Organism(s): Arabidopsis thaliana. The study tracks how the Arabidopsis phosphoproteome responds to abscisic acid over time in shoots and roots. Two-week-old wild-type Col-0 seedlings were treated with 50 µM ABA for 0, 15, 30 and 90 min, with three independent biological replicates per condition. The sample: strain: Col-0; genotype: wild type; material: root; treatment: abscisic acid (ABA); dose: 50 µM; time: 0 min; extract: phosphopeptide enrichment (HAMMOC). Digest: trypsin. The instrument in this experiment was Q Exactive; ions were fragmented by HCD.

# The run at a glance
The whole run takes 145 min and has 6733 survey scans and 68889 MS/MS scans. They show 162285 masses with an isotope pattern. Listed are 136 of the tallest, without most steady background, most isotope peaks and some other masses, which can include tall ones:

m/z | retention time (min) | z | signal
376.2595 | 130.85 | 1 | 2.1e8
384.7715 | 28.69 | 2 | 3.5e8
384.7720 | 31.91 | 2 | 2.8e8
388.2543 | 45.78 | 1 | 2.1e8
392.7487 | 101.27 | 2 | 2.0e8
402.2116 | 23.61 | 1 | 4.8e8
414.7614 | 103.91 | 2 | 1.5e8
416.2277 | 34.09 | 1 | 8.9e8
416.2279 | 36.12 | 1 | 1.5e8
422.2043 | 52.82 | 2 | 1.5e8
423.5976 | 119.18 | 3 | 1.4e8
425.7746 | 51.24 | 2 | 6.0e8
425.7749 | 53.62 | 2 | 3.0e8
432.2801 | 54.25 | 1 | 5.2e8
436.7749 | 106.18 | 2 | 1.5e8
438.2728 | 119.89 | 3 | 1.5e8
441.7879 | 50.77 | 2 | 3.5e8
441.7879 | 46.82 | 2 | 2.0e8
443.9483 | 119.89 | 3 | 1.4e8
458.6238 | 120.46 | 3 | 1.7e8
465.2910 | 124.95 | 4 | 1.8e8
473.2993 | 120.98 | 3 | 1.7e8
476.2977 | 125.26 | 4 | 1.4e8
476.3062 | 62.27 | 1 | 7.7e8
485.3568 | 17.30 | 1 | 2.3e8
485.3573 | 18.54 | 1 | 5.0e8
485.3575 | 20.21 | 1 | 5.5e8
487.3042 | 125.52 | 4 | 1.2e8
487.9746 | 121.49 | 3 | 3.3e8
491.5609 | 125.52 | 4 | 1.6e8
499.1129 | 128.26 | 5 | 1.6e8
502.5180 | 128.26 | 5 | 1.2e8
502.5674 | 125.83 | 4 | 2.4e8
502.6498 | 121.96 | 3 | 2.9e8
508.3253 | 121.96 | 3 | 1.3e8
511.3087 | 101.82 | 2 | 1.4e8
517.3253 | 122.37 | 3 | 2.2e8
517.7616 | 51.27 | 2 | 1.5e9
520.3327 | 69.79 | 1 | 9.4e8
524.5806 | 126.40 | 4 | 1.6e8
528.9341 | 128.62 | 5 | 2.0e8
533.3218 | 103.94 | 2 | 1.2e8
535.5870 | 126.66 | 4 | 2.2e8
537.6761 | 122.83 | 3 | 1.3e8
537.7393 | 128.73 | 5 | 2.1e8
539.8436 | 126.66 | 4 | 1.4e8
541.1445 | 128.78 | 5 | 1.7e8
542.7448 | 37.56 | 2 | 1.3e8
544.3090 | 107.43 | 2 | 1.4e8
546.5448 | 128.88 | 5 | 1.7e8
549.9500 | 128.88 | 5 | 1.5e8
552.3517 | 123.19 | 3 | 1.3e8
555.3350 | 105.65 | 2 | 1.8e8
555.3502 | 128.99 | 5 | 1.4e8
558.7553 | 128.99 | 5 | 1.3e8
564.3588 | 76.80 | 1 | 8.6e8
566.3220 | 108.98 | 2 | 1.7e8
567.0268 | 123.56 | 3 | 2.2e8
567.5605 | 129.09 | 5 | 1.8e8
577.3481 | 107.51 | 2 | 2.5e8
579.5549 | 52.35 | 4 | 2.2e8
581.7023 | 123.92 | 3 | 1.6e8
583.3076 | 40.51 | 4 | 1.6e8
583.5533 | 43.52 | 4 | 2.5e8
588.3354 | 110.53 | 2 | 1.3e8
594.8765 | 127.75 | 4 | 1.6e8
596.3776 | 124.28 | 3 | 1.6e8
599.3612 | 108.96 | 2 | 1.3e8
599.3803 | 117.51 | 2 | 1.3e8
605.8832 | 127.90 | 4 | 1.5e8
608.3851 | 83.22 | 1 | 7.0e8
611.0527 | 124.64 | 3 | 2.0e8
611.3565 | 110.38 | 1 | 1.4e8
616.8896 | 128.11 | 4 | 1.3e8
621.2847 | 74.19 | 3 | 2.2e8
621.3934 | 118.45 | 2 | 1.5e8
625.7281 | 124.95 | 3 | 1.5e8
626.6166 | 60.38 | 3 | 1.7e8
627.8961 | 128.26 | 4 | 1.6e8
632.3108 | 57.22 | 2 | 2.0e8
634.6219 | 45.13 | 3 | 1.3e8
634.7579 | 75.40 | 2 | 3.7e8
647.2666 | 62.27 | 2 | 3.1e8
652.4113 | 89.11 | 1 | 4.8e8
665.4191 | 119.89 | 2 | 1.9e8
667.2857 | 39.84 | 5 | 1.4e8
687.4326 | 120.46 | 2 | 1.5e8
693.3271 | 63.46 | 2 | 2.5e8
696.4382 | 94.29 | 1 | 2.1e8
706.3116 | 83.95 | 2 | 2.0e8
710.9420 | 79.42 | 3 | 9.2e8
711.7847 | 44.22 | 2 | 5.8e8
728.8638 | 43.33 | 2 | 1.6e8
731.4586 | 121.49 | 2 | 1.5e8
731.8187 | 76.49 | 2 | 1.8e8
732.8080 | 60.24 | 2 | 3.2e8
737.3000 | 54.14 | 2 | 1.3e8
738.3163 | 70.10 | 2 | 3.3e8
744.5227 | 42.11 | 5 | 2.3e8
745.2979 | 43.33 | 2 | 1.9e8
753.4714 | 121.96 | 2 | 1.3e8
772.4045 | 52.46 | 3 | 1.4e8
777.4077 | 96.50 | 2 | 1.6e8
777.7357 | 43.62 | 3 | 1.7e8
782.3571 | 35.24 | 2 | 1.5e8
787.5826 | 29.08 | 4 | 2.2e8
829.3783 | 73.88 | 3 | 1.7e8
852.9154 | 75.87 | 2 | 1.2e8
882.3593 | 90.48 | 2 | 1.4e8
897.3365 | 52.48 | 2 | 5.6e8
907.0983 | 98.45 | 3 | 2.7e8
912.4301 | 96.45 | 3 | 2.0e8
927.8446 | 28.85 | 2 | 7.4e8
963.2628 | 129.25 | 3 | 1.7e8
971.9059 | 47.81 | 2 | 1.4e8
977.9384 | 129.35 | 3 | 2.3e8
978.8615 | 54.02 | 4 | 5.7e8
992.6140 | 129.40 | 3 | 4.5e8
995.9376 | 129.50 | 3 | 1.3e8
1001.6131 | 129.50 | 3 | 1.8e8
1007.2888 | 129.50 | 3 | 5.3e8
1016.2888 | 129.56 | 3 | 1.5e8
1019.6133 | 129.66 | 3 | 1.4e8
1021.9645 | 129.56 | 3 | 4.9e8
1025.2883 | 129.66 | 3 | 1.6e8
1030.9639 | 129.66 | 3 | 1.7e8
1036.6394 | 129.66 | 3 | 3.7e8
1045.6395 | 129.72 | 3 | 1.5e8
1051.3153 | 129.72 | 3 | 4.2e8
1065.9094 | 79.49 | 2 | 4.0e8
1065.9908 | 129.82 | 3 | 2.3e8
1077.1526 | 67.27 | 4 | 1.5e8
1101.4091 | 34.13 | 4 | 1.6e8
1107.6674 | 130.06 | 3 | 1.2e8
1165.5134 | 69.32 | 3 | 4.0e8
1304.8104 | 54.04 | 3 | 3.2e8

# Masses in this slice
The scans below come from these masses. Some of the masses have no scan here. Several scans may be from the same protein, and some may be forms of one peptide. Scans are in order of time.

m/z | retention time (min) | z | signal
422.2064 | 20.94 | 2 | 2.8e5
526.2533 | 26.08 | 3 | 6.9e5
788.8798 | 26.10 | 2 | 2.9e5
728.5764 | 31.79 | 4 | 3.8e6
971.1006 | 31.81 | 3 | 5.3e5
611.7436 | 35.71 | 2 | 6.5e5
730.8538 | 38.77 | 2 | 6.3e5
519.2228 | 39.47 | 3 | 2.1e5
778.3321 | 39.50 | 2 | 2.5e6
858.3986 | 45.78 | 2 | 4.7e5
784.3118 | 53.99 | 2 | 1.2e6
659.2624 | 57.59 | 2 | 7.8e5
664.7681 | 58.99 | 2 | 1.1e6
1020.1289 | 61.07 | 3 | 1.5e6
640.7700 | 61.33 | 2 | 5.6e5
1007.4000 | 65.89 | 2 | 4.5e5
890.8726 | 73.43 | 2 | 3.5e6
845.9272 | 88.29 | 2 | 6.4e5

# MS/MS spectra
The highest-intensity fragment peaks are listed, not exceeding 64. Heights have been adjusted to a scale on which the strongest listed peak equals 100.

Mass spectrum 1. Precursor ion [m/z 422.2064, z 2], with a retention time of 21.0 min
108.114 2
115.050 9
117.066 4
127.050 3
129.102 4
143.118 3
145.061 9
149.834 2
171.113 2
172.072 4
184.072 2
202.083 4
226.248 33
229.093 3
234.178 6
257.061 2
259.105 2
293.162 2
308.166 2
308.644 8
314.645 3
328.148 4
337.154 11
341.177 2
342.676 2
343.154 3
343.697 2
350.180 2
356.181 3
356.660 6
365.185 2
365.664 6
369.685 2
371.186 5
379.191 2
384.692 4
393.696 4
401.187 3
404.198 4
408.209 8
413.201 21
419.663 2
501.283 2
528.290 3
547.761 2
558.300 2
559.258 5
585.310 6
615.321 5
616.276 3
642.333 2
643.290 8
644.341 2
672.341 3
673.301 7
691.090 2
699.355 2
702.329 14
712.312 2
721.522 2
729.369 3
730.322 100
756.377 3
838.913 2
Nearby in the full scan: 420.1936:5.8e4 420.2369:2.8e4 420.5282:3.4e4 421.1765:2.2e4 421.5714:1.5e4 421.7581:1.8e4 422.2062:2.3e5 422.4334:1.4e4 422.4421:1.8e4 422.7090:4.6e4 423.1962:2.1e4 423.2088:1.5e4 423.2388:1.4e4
Top hit: not identified

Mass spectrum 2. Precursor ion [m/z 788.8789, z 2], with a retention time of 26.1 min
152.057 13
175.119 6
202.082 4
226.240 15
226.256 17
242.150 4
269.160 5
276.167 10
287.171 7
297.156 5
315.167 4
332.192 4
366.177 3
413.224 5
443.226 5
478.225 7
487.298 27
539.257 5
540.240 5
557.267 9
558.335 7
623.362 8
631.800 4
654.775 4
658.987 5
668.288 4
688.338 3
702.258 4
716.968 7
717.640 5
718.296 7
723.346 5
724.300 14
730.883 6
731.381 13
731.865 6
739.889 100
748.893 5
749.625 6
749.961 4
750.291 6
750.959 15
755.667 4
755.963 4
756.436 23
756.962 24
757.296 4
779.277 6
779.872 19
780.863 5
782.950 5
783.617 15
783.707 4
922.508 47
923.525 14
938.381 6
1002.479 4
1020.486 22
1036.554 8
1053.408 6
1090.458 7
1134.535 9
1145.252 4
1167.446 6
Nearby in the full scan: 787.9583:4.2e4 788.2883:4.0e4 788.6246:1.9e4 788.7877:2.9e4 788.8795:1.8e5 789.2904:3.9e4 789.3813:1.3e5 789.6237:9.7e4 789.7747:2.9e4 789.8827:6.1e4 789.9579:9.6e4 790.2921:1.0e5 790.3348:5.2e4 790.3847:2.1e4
Top hit: GGSLQNPS[+79.9663]PTAPSRK
How sure: confident
Annotated peaks:
  487.298 y4
  558.335 y5
  756.436 y7
  1020.486 y9
  1134.535 y10
  631.800 y11^2+
  688.338 y12^2+
  731.865 y13^2+
  202.082 b3
  315.167 b4
  443.226 b5
  557.267 b6
  1090.458 b11
  922.508 y9-98
  1002.479 y9-18
  1036.554 y10-98
  297.156 b4-18
  539.257 b6-18
  540.240 b6-17
  723.346 b8-98
  287.171 a4
  739.889 precursor-98^2+
  779.872 precursor-18^2+
  242.150 LQ internal

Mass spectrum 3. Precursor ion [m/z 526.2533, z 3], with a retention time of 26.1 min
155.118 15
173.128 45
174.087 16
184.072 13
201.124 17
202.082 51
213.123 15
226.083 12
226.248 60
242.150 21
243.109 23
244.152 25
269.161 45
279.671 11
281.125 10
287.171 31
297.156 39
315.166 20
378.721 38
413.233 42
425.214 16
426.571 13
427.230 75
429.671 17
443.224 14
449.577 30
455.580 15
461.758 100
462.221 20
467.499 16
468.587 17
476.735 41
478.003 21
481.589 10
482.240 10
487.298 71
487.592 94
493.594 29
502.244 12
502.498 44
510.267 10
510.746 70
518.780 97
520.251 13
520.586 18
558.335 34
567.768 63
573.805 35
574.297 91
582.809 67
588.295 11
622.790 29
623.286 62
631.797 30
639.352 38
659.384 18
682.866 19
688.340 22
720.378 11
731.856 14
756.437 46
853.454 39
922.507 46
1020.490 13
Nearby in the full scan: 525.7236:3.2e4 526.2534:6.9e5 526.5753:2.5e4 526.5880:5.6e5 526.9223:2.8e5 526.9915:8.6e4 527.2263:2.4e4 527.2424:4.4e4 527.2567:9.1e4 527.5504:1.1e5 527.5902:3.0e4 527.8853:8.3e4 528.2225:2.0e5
Same neutral mass as scan 2, at another charge and at about the same time. The peaks in common include that scan's b5, y4, y5, y7, y9, y11^2+, y12^2+ and y13^2+.
Top hit: GGSLQNPS[+79.9663]PTAPSRK
How sure: confident
Annotated peaks:
  487.298 y4
  244.152 y4^2+
  558.335 y5
  279.671 y5^2+
  659.384 y6
  756.437 y7
  378.721 y7^2+
  462.221 y8^2+
  1020.490 y9
  510.746 y9^2+
  567.768 y10^2+
  631.797 y11^2+
  688.340 y12^2+
  731.856 y13^2+
  202.082 b3
  315.166 b4
  443.224 b5
  413.233 y8-98^2+
  922.507 y9-98
  461.758 y9-98^2+
  518.780 y10-98^2+
  582.809 y11-98^2+
  622.790 y11-18^2+
  623.286 y11-17^2+
  639.352 y12-98^2+
  682.866 y13-98^2+
  184.072 b3-18
  297.156 b4-18
  425.214 b5-18
  174.087 a3
  287.171 a4
  493.594 precursor-98^3+
  520.251 precursor-18^3+
  173.128 SL-28 internal
  201.124 SL internal
  242.150 LQ internal
  243.109 QN internal
  520.586 precursor-18^3+ isotope

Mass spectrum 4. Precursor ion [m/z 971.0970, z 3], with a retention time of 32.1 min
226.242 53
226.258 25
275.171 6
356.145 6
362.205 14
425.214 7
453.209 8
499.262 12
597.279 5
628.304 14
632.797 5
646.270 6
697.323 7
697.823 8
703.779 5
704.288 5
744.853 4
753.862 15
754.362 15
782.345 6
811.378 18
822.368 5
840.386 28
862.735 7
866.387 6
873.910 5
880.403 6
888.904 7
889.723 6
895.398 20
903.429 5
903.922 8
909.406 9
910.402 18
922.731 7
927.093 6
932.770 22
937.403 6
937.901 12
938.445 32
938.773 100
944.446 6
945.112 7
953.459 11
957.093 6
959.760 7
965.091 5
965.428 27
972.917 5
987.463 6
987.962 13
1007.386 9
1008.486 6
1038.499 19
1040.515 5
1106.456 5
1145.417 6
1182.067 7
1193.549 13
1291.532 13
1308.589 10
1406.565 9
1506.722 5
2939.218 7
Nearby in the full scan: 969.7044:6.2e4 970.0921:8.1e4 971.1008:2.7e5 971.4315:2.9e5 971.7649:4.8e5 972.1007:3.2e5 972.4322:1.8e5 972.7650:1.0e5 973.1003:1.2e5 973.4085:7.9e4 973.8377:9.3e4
Top hit: LDSHSQNQKPEELNGQVS[+79.9663]PDEHSGAK
How sure: confident
Annotated peaks:
  275.171 y3
  362.205 y4
  499.262 y5
  628.304 y6
  840.386 y8
  1007.386 y9
  1106.456 y10
  1291.532 y12
  646.270 y12^2+
  937.403 y17^2+
  453.209 b4
  782.345 b7
  910.402 b8
  1038.499 b9
  632.797 b11^2+
  697.323 b12^2+
  1506.722 b13
  753.862 b13^2+
  903.429 b16^2+
  822.368 y8-18
  909.406 y9-98
  1008.486 y10-98
  1193.549 y12-98
  597.279 y12-98^2+
  744.853 b13-18^2+
  944.446 b17-17^2+
  987.463 b18-98^2+
  425.214 a4
  938.445 precursor-98^3+
  965.091 precursor-18^3+
  965.428 precursor-17^3+
  356.145 PEE internal
  697.823 b12^2+ isotope
  754.362 b13^2+ isotope
  937.901 y17^2+ isotope
  938.773 precursor-98^3+ isotope

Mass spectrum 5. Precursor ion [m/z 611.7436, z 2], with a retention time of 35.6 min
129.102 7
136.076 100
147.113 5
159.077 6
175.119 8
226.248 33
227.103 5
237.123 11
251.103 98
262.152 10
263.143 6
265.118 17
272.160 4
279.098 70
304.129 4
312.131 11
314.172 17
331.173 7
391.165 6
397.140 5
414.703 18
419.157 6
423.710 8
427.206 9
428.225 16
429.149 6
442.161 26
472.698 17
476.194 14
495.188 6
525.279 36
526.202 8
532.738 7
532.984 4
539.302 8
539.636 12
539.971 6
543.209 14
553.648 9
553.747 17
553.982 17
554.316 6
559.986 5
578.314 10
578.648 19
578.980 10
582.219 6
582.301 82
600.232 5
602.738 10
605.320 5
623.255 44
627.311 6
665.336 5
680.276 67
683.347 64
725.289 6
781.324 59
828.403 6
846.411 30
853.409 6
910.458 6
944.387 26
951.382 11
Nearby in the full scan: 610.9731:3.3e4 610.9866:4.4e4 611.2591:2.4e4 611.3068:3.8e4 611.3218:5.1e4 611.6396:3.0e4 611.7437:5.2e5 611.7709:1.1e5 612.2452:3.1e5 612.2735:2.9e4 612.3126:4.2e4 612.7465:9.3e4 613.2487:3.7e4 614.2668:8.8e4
Top hit: DYYTGPPS[+79.9663]SR
How sure: likely
Other candidates: DYYTGPPSS[+79.9663]R - unlikely
Annotated peaks, assuming the first:
  175.119 y1
  262.152 y2
  429.149 y3
  526.202 y4
  623.255 y5
  312.131 y5^2+
  680.276 y6
  781.324 y7
  391.165 y7^2+
  944.387 y8
  472.698 y8^2+
  279.098 b2
  442.161 b3
  543.209 b4
  600.232 b5
  331.173 y3-98
  428.225 y4-98
  525.279 y5-98
  263.143 y5-98^2+
  582.301 y6-98
  683.347 y7-98
  846.411 y8-98
  423.710 y8-98^2+
  582.219 b5-18
  251.103 a2
  602.738 precursor-18^2+
  159.077 TG internal
  237.123 YT-28 internal
  265.118 YT internal
  136.076 imm. Y

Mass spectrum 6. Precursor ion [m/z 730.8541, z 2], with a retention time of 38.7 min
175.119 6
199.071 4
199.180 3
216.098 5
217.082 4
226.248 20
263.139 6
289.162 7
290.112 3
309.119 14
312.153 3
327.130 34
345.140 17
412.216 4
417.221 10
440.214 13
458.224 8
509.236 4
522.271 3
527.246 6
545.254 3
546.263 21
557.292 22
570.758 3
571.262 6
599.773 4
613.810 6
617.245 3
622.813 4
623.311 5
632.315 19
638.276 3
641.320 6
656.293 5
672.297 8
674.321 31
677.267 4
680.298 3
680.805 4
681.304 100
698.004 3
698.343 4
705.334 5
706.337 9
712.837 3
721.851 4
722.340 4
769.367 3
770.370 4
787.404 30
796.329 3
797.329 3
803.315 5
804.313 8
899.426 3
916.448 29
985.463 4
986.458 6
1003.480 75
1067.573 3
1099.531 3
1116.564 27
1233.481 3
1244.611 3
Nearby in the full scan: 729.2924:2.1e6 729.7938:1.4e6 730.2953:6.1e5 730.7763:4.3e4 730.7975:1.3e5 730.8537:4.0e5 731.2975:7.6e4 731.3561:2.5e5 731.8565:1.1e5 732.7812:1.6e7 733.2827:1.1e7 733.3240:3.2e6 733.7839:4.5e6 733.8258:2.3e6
Top hit: ESQLSELQEQNR
How sure: confident
Annotated peaks:
  175.119 y1
  289.162 y2
  417.221 y3
  546.263 y4
  674.321 y5
  787.404 y6
  916.448 y7
  1003.480 y8
  1116.564 y9
  1244.611 y10
  622.813 y10^2+
  217.082 b2
  345.140 b3
  458.224 b4
  545.254 b5
  899.426 y7-17
  985.463 y8-18
  986.458 y8-17
  1099.531 y9-17
  613.810 y10-18^2+
  199.071 b2-18
  327.130 b3-18
  440.214 b4-18
  527.246 b5-18
  656.293 b6-18
  769.367 b7-18
  721.851 precursor-18^2+
  722.340 precursor-17^2+
  216.098 SQ internal
  623.311 y10^2+ isotope

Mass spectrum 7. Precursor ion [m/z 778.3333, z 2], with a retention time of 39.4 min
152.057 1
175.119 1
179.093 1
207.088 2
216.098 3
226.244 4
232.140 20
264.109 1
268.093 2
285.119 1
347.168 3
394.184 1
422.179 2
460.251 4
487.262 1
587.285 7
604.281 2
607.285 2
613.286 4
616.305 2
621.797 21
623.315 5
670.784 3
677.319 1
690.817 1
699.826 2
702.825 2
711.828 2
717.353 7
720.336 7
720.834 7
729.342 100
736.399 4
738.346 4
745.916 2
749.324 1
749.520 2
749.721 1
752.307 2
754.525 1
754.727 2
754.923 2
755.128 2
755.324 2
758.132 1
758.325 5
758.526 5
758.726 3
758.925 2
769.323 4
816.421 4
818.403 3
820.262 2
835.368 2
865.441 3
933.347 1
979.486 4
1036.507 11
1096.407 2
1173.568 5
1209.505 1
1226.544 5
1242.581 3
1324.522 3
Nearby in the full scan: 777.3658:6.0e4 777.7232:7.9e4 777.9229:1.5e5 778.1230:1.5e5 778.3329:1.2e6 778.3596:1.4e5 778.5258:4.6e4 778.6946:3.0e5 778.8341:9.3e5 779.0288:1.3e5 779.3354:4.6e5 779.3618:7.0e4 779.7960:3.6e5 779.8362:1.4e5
Top hit: SQS[+79.9663]HGNELYLDGR
How sure: confident
Annotated peaks:
  175.119 y1
  232.140 y2
  347.168 y3
  460.251 y4
  623.315 y5
  736.399 y6
  865.441 y7
  979.486 y8
  1036.507 y9
  1173.568 y10
  587.285 y10^2+
  670.784 y11^2+
  216.098 b2
  820.262 b7
  933.347 b8
  1096.407 b9
  1209.505 b10
  1324.522 b11
  1242.581 y11-98
  621.797 y11-98^2+
  285.119 b3-98
  422.179 b4-98
  835.368 b8-98
  1226.544 b11-98
  729.342 precursor-98^2+
  769.323 precursor-18^2+

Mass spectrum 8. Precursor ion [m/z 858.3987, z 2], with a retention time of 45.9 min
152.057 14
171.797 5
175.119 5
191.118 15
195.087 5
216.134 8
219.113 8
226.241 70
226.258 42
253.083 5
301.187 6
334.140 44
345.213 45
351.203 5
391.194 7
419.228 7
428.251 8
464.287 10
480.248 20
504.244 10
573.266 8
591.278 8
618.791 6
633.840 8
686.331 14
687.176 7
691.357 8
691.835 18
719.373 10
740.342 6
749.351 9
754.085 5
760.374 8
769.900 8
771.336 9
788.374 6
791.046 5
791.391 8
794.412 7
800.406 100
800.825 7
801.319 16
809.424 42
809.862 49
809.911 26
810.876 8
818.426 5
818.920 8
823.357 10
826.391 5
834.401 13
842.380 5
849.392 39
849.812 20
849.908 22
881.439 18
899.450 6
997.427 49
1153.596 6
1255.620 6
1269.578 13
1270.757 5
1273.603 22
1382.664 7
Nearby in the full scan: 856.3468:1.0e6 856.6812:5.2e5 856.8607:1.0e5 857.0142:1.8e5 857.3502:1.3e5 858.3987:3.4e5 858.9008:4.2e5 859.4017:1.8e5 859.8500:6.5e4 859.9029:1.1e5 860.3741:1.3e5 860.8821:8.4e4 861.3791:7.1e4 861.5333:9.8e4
Top hit: AFDLGSKPEGTST[+79.9663]PTK
How sure: likely
Other candidates: AFDLGSKPEGTS[+79.9663]TPTK - unlikely; AFDLGSKPEGT[+79.9663]STPTK - unlikely
Annotated peaks, assuming the first:
  345.213 y3
  771.336 y7
  997.427 y9
  1269.578 y12
  1382.664 y13
  691.835 y13^2+
  749.351 y14^2+
  219.113 b2
  334.140 b3
  504.244 b5
  591.278 b6
  719.373 b7
  428.251 y4-98
  899.450 y9-98
  740.342 y14-18^2+
  573.266 b6-18
  1273.603 b13-98
  191.118 a2
  809.424 precursor-98^2+
  849.392 precursor-18^2+

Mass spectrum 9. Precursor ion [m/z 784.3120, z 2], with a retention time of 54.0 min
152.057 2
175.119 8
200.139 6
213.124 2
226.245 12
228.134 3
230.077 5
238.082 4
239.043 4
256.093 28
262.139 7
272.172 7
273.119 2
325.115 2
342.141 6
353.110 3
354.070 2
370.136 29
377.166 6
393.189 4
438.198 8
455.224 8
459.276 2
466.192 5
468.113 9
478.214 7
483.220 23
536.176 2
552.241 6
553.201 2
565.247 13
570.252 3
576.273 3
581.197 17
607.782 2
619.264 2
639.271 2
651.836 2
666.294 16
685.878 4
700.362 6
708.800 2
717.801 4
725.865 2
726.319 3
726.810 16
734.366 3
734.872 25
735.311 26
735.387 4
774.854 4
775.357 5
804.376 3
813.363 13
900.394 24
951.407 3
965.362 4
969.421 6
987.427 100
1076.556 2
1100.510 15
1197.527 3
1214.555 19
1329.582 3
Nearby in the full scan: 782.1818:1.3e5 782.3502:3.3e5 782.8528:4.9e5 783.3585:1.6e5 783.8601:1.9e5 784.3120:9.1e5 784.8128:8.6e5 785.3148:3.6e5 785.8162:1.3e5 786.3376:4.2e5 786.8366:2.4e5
Top hit: S[+79.9663]ADNISSFTSTDDK
How sure: confident
Annotated peaks:
  262.139 y2
  377.166 y3
  478.214 y4
  565.247 y5
  666.294 y6
  813.363 y7
  900.394 y8
  987.427 y9
  1100.510 y10
  1214.555 y11
  607.782 y11^2+
  1329.582 y12
  239.043 b2
  354.070 b3
  468.113 b4
  581.197 b5
  969.421 y9-18
  1197.527 y11-17
  256.093 b3-98
  370.136 b4-98
  483.220 b5-98
  570.252 b6-98
  553.201 a5
  200.139 NI-28 internal
  228.134 NI internal
  230.077 DN internal

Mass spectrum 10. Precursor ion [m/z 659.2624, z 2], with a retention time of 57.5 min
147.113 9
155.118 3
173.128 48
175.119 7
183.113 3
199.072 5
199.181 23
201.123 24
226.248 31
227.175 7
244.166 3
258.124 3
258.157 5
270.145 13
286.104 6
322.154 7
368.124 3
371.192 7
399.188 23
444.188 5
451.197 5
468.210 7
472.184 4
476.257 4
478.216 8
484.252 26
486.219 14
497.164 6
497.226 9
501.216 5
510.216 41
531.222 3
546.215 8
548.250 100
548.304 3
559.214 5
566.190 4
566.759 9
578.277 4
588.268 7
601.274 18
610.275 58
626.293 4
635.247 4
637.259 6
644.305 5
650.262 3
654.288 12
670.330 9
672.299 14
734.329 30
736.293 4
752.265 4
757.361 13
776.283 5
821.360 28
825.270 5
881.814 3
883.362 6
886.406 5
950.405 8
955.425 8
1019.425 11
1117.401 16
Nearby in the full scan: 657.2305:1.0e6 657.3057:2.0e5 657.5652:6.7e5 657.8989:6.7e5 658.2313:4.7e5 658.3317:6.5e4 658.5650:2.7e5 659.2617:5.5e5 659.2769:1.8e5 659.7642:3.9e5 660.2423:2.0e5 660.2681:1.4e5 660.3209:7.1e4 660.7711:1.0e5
Top hit: SLS[+79.9663]ESWPEM[+15.9949]R
How sure: confident
Annotated peaks:
  175.119 y1
  322.154 y2
  451.197 y3
  548.250 y4
  734.329 y5
  821.360 y6
  950.405 y7
  1117.401 y8
  201.123 b2
  368.124 b3
  497.164 b4
  258.157 y2-64
  484.252 y4-64
  531.222 y4-17
  670.330 y5-64
  757.361 y6-64
  886.406 y7-64
  1019.425 y8-98
  510.216 y8-98^2+
  566.759 y9-98^2+
  183.113 b2-18
  270.145 b3-98
  399.188 b4-98
  486.219 b5-98
  566.190 b5-18
  672.299 b6-98
  752.265 b6-18
  173.128 a2
  610.275 precursor-98^2+
  650.262 precursor-18^2+

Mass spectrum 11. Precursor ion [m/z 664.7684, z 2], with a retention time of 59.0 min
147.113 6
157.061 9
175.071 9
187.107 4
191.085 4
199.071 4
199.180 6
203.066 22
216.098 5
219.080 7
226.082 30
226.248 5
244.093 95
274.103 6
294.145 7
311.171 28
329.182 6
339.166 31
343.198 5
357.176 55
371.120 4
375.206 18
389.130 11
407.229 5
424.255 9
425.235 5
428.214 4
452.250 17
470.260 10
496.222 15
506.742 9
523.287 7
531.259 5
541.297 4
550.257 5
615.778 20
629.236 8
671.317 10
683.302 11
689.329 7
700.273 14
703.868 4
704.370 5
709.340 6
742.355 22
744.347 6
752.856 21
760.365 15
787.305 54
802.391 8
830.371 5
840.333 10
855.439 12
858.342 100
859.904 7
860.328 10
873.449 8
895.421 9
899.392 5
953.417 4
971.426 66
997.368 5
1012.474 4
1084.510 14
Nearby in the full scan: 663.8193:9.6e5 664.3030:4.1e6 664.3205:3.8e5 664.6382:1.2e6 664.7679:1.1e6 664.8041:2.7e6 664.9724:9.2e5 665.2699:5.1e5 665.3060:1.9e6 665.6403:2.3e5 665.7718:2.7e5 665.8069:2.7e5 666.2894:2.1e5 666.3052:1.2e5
Top hit: unknown

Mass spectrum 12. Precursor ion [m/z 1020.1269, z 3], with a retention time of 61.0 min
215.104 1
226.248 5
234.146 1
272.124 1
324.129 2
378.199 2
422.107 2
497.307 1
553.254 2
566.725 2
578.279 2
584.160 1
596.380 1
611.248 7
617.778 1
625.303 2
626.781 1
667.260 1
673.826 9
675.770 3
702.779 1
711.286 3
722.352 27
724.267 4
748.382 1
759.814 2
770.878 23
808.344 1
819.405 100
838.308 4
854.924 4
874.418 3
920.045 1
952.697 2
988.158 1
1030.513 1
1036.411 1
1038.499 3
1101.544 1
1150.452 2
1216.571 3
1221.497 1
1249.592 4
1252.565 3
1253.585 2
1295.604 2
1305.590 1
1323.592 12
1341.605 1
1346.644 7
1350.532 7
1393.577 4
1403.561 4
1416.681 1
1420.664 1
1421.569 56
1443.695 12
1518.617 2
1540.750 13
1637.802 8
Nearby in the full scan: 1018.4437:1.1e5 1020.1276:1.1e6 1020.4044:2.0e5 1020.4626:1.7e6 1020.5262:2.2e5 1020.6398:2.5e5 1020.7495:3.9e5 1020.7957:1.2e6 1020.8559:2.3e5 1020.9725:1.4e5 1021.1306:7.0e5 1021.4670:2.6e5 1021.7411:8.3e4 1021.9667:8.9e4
Top hit: [+42.0106]-SSS[+79.9663]PSRNPTNAEAPPPPPTSTDAVAEGSSK
How sure: possible
Other candidates: [+42.0106]-S[+79.9663]SSPSRNPTNAEAPPPPPTSTDAVAEGSSK - unlikely; [+42.0106]-SS[+79.9663]SPSRNPTNAEAPPPPPTSTDAVAEGSSK - unlikely; [+42.0106]-SSSPS[+79.9663]RNPTNAEAPPPPPTSTDAVAEGSSK - unlikely
Annotated peaks, assuming the first:
  234.146 y2
  378.199 y4
  578.279 y6
  748.382 y8
  1249.592 y13
  625.303 y13^2+
  1346.644 y14
  673.826 y14^2+
  1443.695 y15
  722.352 y15^2+
  1540.750 y16
  770.878 y16^2+
  1637.802 y17
  819.405 y17^2+
  854.924 y18^2+
  724.267 b6
  838.308 b7
  1036.411 b9
  1150.452 b10
  1221.497 b11
  611.248 b11^2+
  1350.532 b12
  675.770 b12^2+
  1421.569 b13
  711.286 b13^2+
  1518.617 b14
  759.814 b14^2+
  808.344 b15^2+
  566.725 b10-18^2+
  1252.565 b12-98
  626.781 b12-98^2+
  667.260 b12-17^2+
  1323.592 b13-98
  1403.561 b13-18
  702.779 b13-17^2+
  1393.577 a13
  272.124 AEA internal

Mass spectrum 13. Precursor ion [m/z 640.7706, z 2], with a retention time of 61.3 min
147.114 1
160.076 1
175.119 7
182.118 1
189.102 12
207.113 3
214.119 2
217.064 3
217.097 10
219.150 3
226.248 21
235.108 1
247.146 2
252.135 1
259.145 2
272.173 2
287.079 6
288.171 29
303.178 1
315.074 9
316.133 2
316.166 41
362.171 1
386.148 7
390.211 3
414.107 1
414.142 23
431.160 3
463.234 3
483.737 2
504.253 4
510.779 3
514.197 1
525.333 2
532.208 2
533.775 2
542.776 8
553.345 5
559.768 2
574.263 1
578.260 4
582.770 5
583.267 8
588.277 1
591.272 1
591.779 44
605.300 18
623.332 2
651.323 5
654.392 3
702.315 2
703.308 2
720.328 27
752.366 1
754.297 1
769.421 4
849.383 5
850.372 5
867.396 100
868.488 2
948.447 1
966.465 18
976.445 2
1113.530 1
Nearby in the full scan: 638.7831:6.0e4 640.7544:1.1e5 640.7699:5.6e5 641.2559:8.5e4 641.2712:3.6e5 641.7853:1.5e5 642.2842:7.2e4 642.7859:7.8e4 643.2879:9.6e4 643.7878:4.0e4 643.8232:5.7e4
Top hit: S[+79.9663]FVFDTNSQR
How sure: confident
Annotated peaks:
  175.119 y1
  303.178 y2
  390.211 y3
  504.253 y4
  605.300 y5
  720.328 y6
  867.396 y7
  966.465 y8
  483.737 y8^2+
  1113.530 y9
  315.074 b2
  414.142 b3
  588.277 y5-17
  702.315 y6-18
  849.383 y7-18
  850.372 y7-17
  948.447 y8-18
  217.097 b2-98
  316.166 b3-98
  463.234 b4-98
  578.260 b5-98
  287.079 a2
  386.148 a3
  591.779 precursor-98^2+
  219.150 FV-28 internal
  247.146 FV internal
  362.171 VFD internal

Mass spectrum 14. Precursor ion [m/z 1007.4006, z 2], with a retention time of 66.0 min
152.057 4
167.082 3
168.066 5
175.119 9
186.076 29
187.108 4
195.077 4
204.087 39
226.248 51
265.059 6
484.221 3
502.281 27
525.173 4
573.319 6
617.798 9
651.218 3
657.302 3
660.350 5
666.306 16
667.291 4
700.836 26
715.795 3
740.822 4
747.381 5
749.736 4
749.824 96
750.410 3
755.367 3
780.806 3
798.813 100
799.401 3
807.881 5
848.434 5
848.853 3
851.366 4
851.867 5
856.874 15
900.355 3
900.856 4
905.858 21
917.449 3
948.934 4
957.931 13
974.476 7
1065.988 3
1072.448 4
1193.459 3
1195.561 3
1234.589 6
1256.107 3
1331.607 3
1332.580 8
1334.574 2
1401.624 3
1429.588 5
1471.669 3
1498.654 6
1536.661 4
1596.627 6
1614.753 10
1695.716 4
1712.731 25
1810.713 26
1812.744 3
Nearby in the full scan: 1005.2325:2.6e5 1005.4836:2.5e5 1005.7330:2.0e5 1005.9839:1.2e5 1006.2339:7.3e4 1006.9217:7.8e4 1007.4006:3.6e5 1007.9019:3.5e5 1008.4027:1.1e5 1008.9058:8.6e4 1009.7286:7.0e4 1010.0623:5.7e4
Top hit: none found

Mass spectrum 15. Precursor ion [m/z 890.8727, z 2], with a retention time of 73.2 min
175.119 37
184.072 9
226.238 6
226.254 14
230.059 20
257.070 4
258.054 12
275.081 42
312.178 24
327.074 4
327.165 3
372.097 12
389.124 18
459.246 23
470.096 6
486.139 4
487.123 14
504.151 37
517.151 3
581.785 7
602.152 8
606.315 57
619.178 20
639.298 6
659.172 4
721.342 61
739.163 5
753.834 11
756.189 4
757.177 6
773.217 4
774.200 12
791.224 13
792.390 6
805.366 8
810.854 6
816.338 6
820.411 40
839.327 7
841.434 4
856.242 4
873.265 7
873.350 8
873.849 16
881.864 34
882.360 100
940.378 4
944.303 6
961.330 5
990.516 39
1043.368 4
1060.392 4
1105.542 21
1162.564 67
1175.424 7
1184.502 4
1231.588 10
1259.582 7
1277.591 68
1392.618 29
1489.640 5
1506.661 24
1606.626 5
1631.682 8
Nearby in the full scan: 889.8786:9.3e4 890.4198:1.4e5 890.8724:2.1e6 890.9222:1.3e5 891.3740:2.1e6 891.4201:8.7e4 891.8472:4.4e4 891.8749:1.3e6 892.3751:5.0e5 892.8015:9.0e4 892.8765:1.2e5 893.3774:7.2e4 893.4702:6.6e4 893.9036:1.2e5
Top hit: no reliable match

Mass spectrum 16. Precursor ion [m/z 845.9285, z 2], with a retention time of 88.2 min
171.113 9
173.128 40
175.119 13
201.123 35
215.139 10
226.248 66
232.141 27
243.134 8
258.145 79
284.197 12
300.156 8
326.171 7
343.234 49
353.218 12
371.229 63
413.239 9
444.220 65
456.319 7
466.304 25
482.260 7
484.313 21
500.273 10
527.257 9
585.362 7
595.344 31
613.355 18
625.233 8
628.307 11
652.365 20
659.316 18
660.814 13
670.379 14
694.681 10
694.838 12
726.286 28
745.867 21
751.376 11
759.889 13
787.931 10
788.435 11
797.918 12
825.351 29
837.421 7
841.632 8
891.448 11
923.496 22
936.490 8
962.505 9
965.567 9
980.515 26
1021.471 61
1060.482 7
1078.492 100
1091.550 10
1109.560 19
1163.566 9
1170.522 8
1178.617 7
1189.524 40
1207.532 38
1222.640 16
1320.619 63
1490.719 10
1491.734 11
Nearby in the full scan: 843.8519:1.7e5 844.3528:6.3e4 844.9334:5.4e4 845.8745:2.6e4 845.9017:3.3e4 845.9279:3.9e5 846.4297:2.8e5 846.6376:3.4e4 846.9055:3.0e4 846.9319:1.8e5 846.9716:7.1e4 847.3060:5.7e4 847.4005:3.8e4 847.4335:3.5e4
Top hit: TVGILEGPVVTT[+79.9663]PDGR
How sure: confident
Annotated peaks:
  175.119 y1
  232.141 y2
  444.220 y4
  625.233 y5
  726.286 y6
  825.351 y7
  1021.471 y9
  1078.492 y10
  1207.532 y11
  1320.619 y12
  660.814 y12^2+
  1490.719 y14
  745.867 y14^2+
  201.123 b2
  258.145 b3
  371.229 b4
  484.313 b5
  613.355 b6
  670.379 b7
  965.567 b10
  527.257 y5-98
  628.307 y6-98
  923.496 y9-98
  980.515 y10-98
  1060.482 y10-18
  1109.560 y11-98
  1189.524 y11-18
  1222.640 y12-98
  353.218 b4-18
  466.304 b5-18
  595.344 b6-18
  652.365 b7-18
  173.128 a2
  343.234 a4
  456.319 a5
  585.362 a6
  171.113 GI internal
  215.139 LE-28 internal
  243.134 LE internal
  284.197 GIL internal
  300.156 LEG internal
  413.239 GILE internal
  1491.734 y14 isotope

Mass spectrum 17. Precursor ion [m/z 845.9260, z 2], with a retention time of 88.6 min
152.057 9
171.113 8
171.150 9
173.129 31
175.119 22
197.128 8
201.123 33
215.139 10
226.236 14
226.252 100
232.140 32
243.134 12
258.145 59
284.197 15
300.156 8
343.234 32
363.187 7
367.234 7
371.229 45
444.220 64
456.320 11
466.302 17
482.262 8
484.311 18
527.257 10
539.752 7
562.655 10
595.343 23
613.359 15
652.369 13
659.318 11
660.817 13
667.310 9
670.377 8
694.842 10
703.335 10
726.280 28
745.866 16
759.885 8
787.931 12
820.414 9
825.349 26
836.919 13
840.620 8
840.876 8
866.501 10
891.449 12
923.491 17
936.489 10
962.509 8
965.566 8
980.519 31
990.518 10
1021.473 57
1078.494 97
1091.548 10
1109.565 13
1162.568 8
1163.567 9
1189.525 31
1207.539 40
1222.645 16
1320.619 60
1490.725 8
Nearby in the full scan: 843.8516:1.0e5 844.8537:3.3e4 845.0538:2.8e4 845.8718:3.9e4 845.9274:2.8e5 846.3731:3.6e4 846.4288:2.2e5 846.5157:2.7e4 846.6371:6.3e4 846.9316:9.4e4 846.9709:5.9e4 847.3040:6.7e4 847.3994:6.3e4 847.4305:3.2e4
The same precursor as scan 16 and at about the same time. Shared peaks include that scan's y7, y9, y10, y11, y12, y12^2+, y14 and y14^2+.
Top hit: TVGILEGPVVTT[+79.9663]PDGR
How sure: confident
Annotated peaks:
  175.119 y1
  232.140 y2
  444.220 y4
  726.280 y6
  825.349 y7
  1021.473 y9
  1078.494 y10
  539.752 y10^2+
  1207.539 y11
  1320.619 y12
  660.817 y12^2+
  1490.725 y14
  745.866 y14^2+
  201.123 b2
  258.145 b3
  371.229 b4
  484.311 b5
  613.359 b6
  670.377 b7
  866.501 b9
  965.566 b10
  527.257 y5-98
  923.491 y9-98
  980.519 y10-98
  1109.565 y11-98
  1189.525 y11-18
  1222.645 y12-98
  466.302 b5-18
  595.343 b6-18
  652.369 b7-18
  173.129 a2
  343.234 a4
  456.320 a5
  836.919 precursor-18^2+
  171.113 GI internal
  197.128 PV internal
  215.139 LE-28 internal
  243.134 LE internal
  284.197 GIL internal
  300.156 LEG internal

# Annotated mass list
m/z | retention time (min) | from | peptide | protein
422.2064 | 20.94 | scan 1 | unassigned | -
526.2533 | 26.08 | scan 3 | GGSLQNPS[+79.9663]PTAPSRK | DUF7725 domain-containing protein (A0A178UAS7)
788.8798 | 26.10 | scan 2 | GGSLQNPS[+79.9663]PTAPSRK | DUF7725 domain-containing protein (A0A178UAS7)
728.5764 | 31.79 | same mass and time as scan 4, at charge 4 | LDSHSQNQKPEELNGQVS[+79.9663]PDEHSGAK | DUF7725 domain-containing protein (A0A178UAS7)
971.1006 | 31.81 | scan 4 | LDSHSQNQKPEELNGQVS[+79.9663]PDEHSGAK | DUF7725 domain-containing protein (A0A178UAS7)
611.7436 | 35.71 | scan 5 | DYYTGPPS[+79.9663]SR (site uncertain) | OPSL1
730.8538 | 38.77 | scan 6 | ESQLSELQEQNR | DUF7725 domain-containing protein (A0A178UAS7)
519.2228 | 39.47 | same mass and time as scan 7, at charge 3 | SQS[+79.9663]HGNELYLDGR | Outer arm dynein light chain 1 protein (A0A654FLL7)
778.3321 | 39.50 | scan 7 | SQS[+79.9663]HGNELYLDGR | Outer arm dynein light chain 1 protein (A0A654FLL7)
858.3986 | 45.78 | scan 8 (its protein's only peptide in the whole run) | AFDLGSKPEGTST[+79.9663]PTK (site uncertain) | At5g02240 (rests on one peptide)
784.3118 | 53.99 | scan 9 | S[+79.9663]ADNISSFTSTDDK | DUF7725 domain-containing protein (A0A178UAS7)
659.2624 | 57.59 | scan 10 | SLS[+79.9663]ESWPEM[+15.9949]R | OPSL1
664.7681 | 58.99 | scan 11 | unassigned | -
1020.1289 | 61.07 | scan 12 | [+42.0106]-SSS[+79.9663]PSRNPTNAEAPPPPPTSTDAVAEGSSK (site uncertain) | RVE8
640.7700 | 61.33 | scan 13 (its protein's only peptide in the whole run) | S[+79.9663]FVFDTNSQR | Chaperone DnaJ-domain superfamily protein (Q9LJG5) (rests on one peptide)
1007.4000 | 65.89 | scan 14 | unassigned | -
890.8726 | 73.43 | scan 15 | unassigned | -
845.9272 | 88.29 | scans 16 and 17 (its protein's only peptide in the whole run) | TVGILEGPVVTT[+79.9663]PDGR | ARI5 (rests on one peptide)

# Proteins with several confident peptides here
- Scans 2, 3, 4, 6 and 9: 4 peptides of DUF7725 domain-containing protein (At5g53620, A0A178UAS7). These scans cover residues 13-27, 206-217, 341-354 and 503-528 of its 682 residues.
- Scans 5 and 10: 2 peptides of Protein OCTOPUS-like (OPSL1, Q9LFB9). These scans cover residues 368-377 and 465-474 of its 568 residues.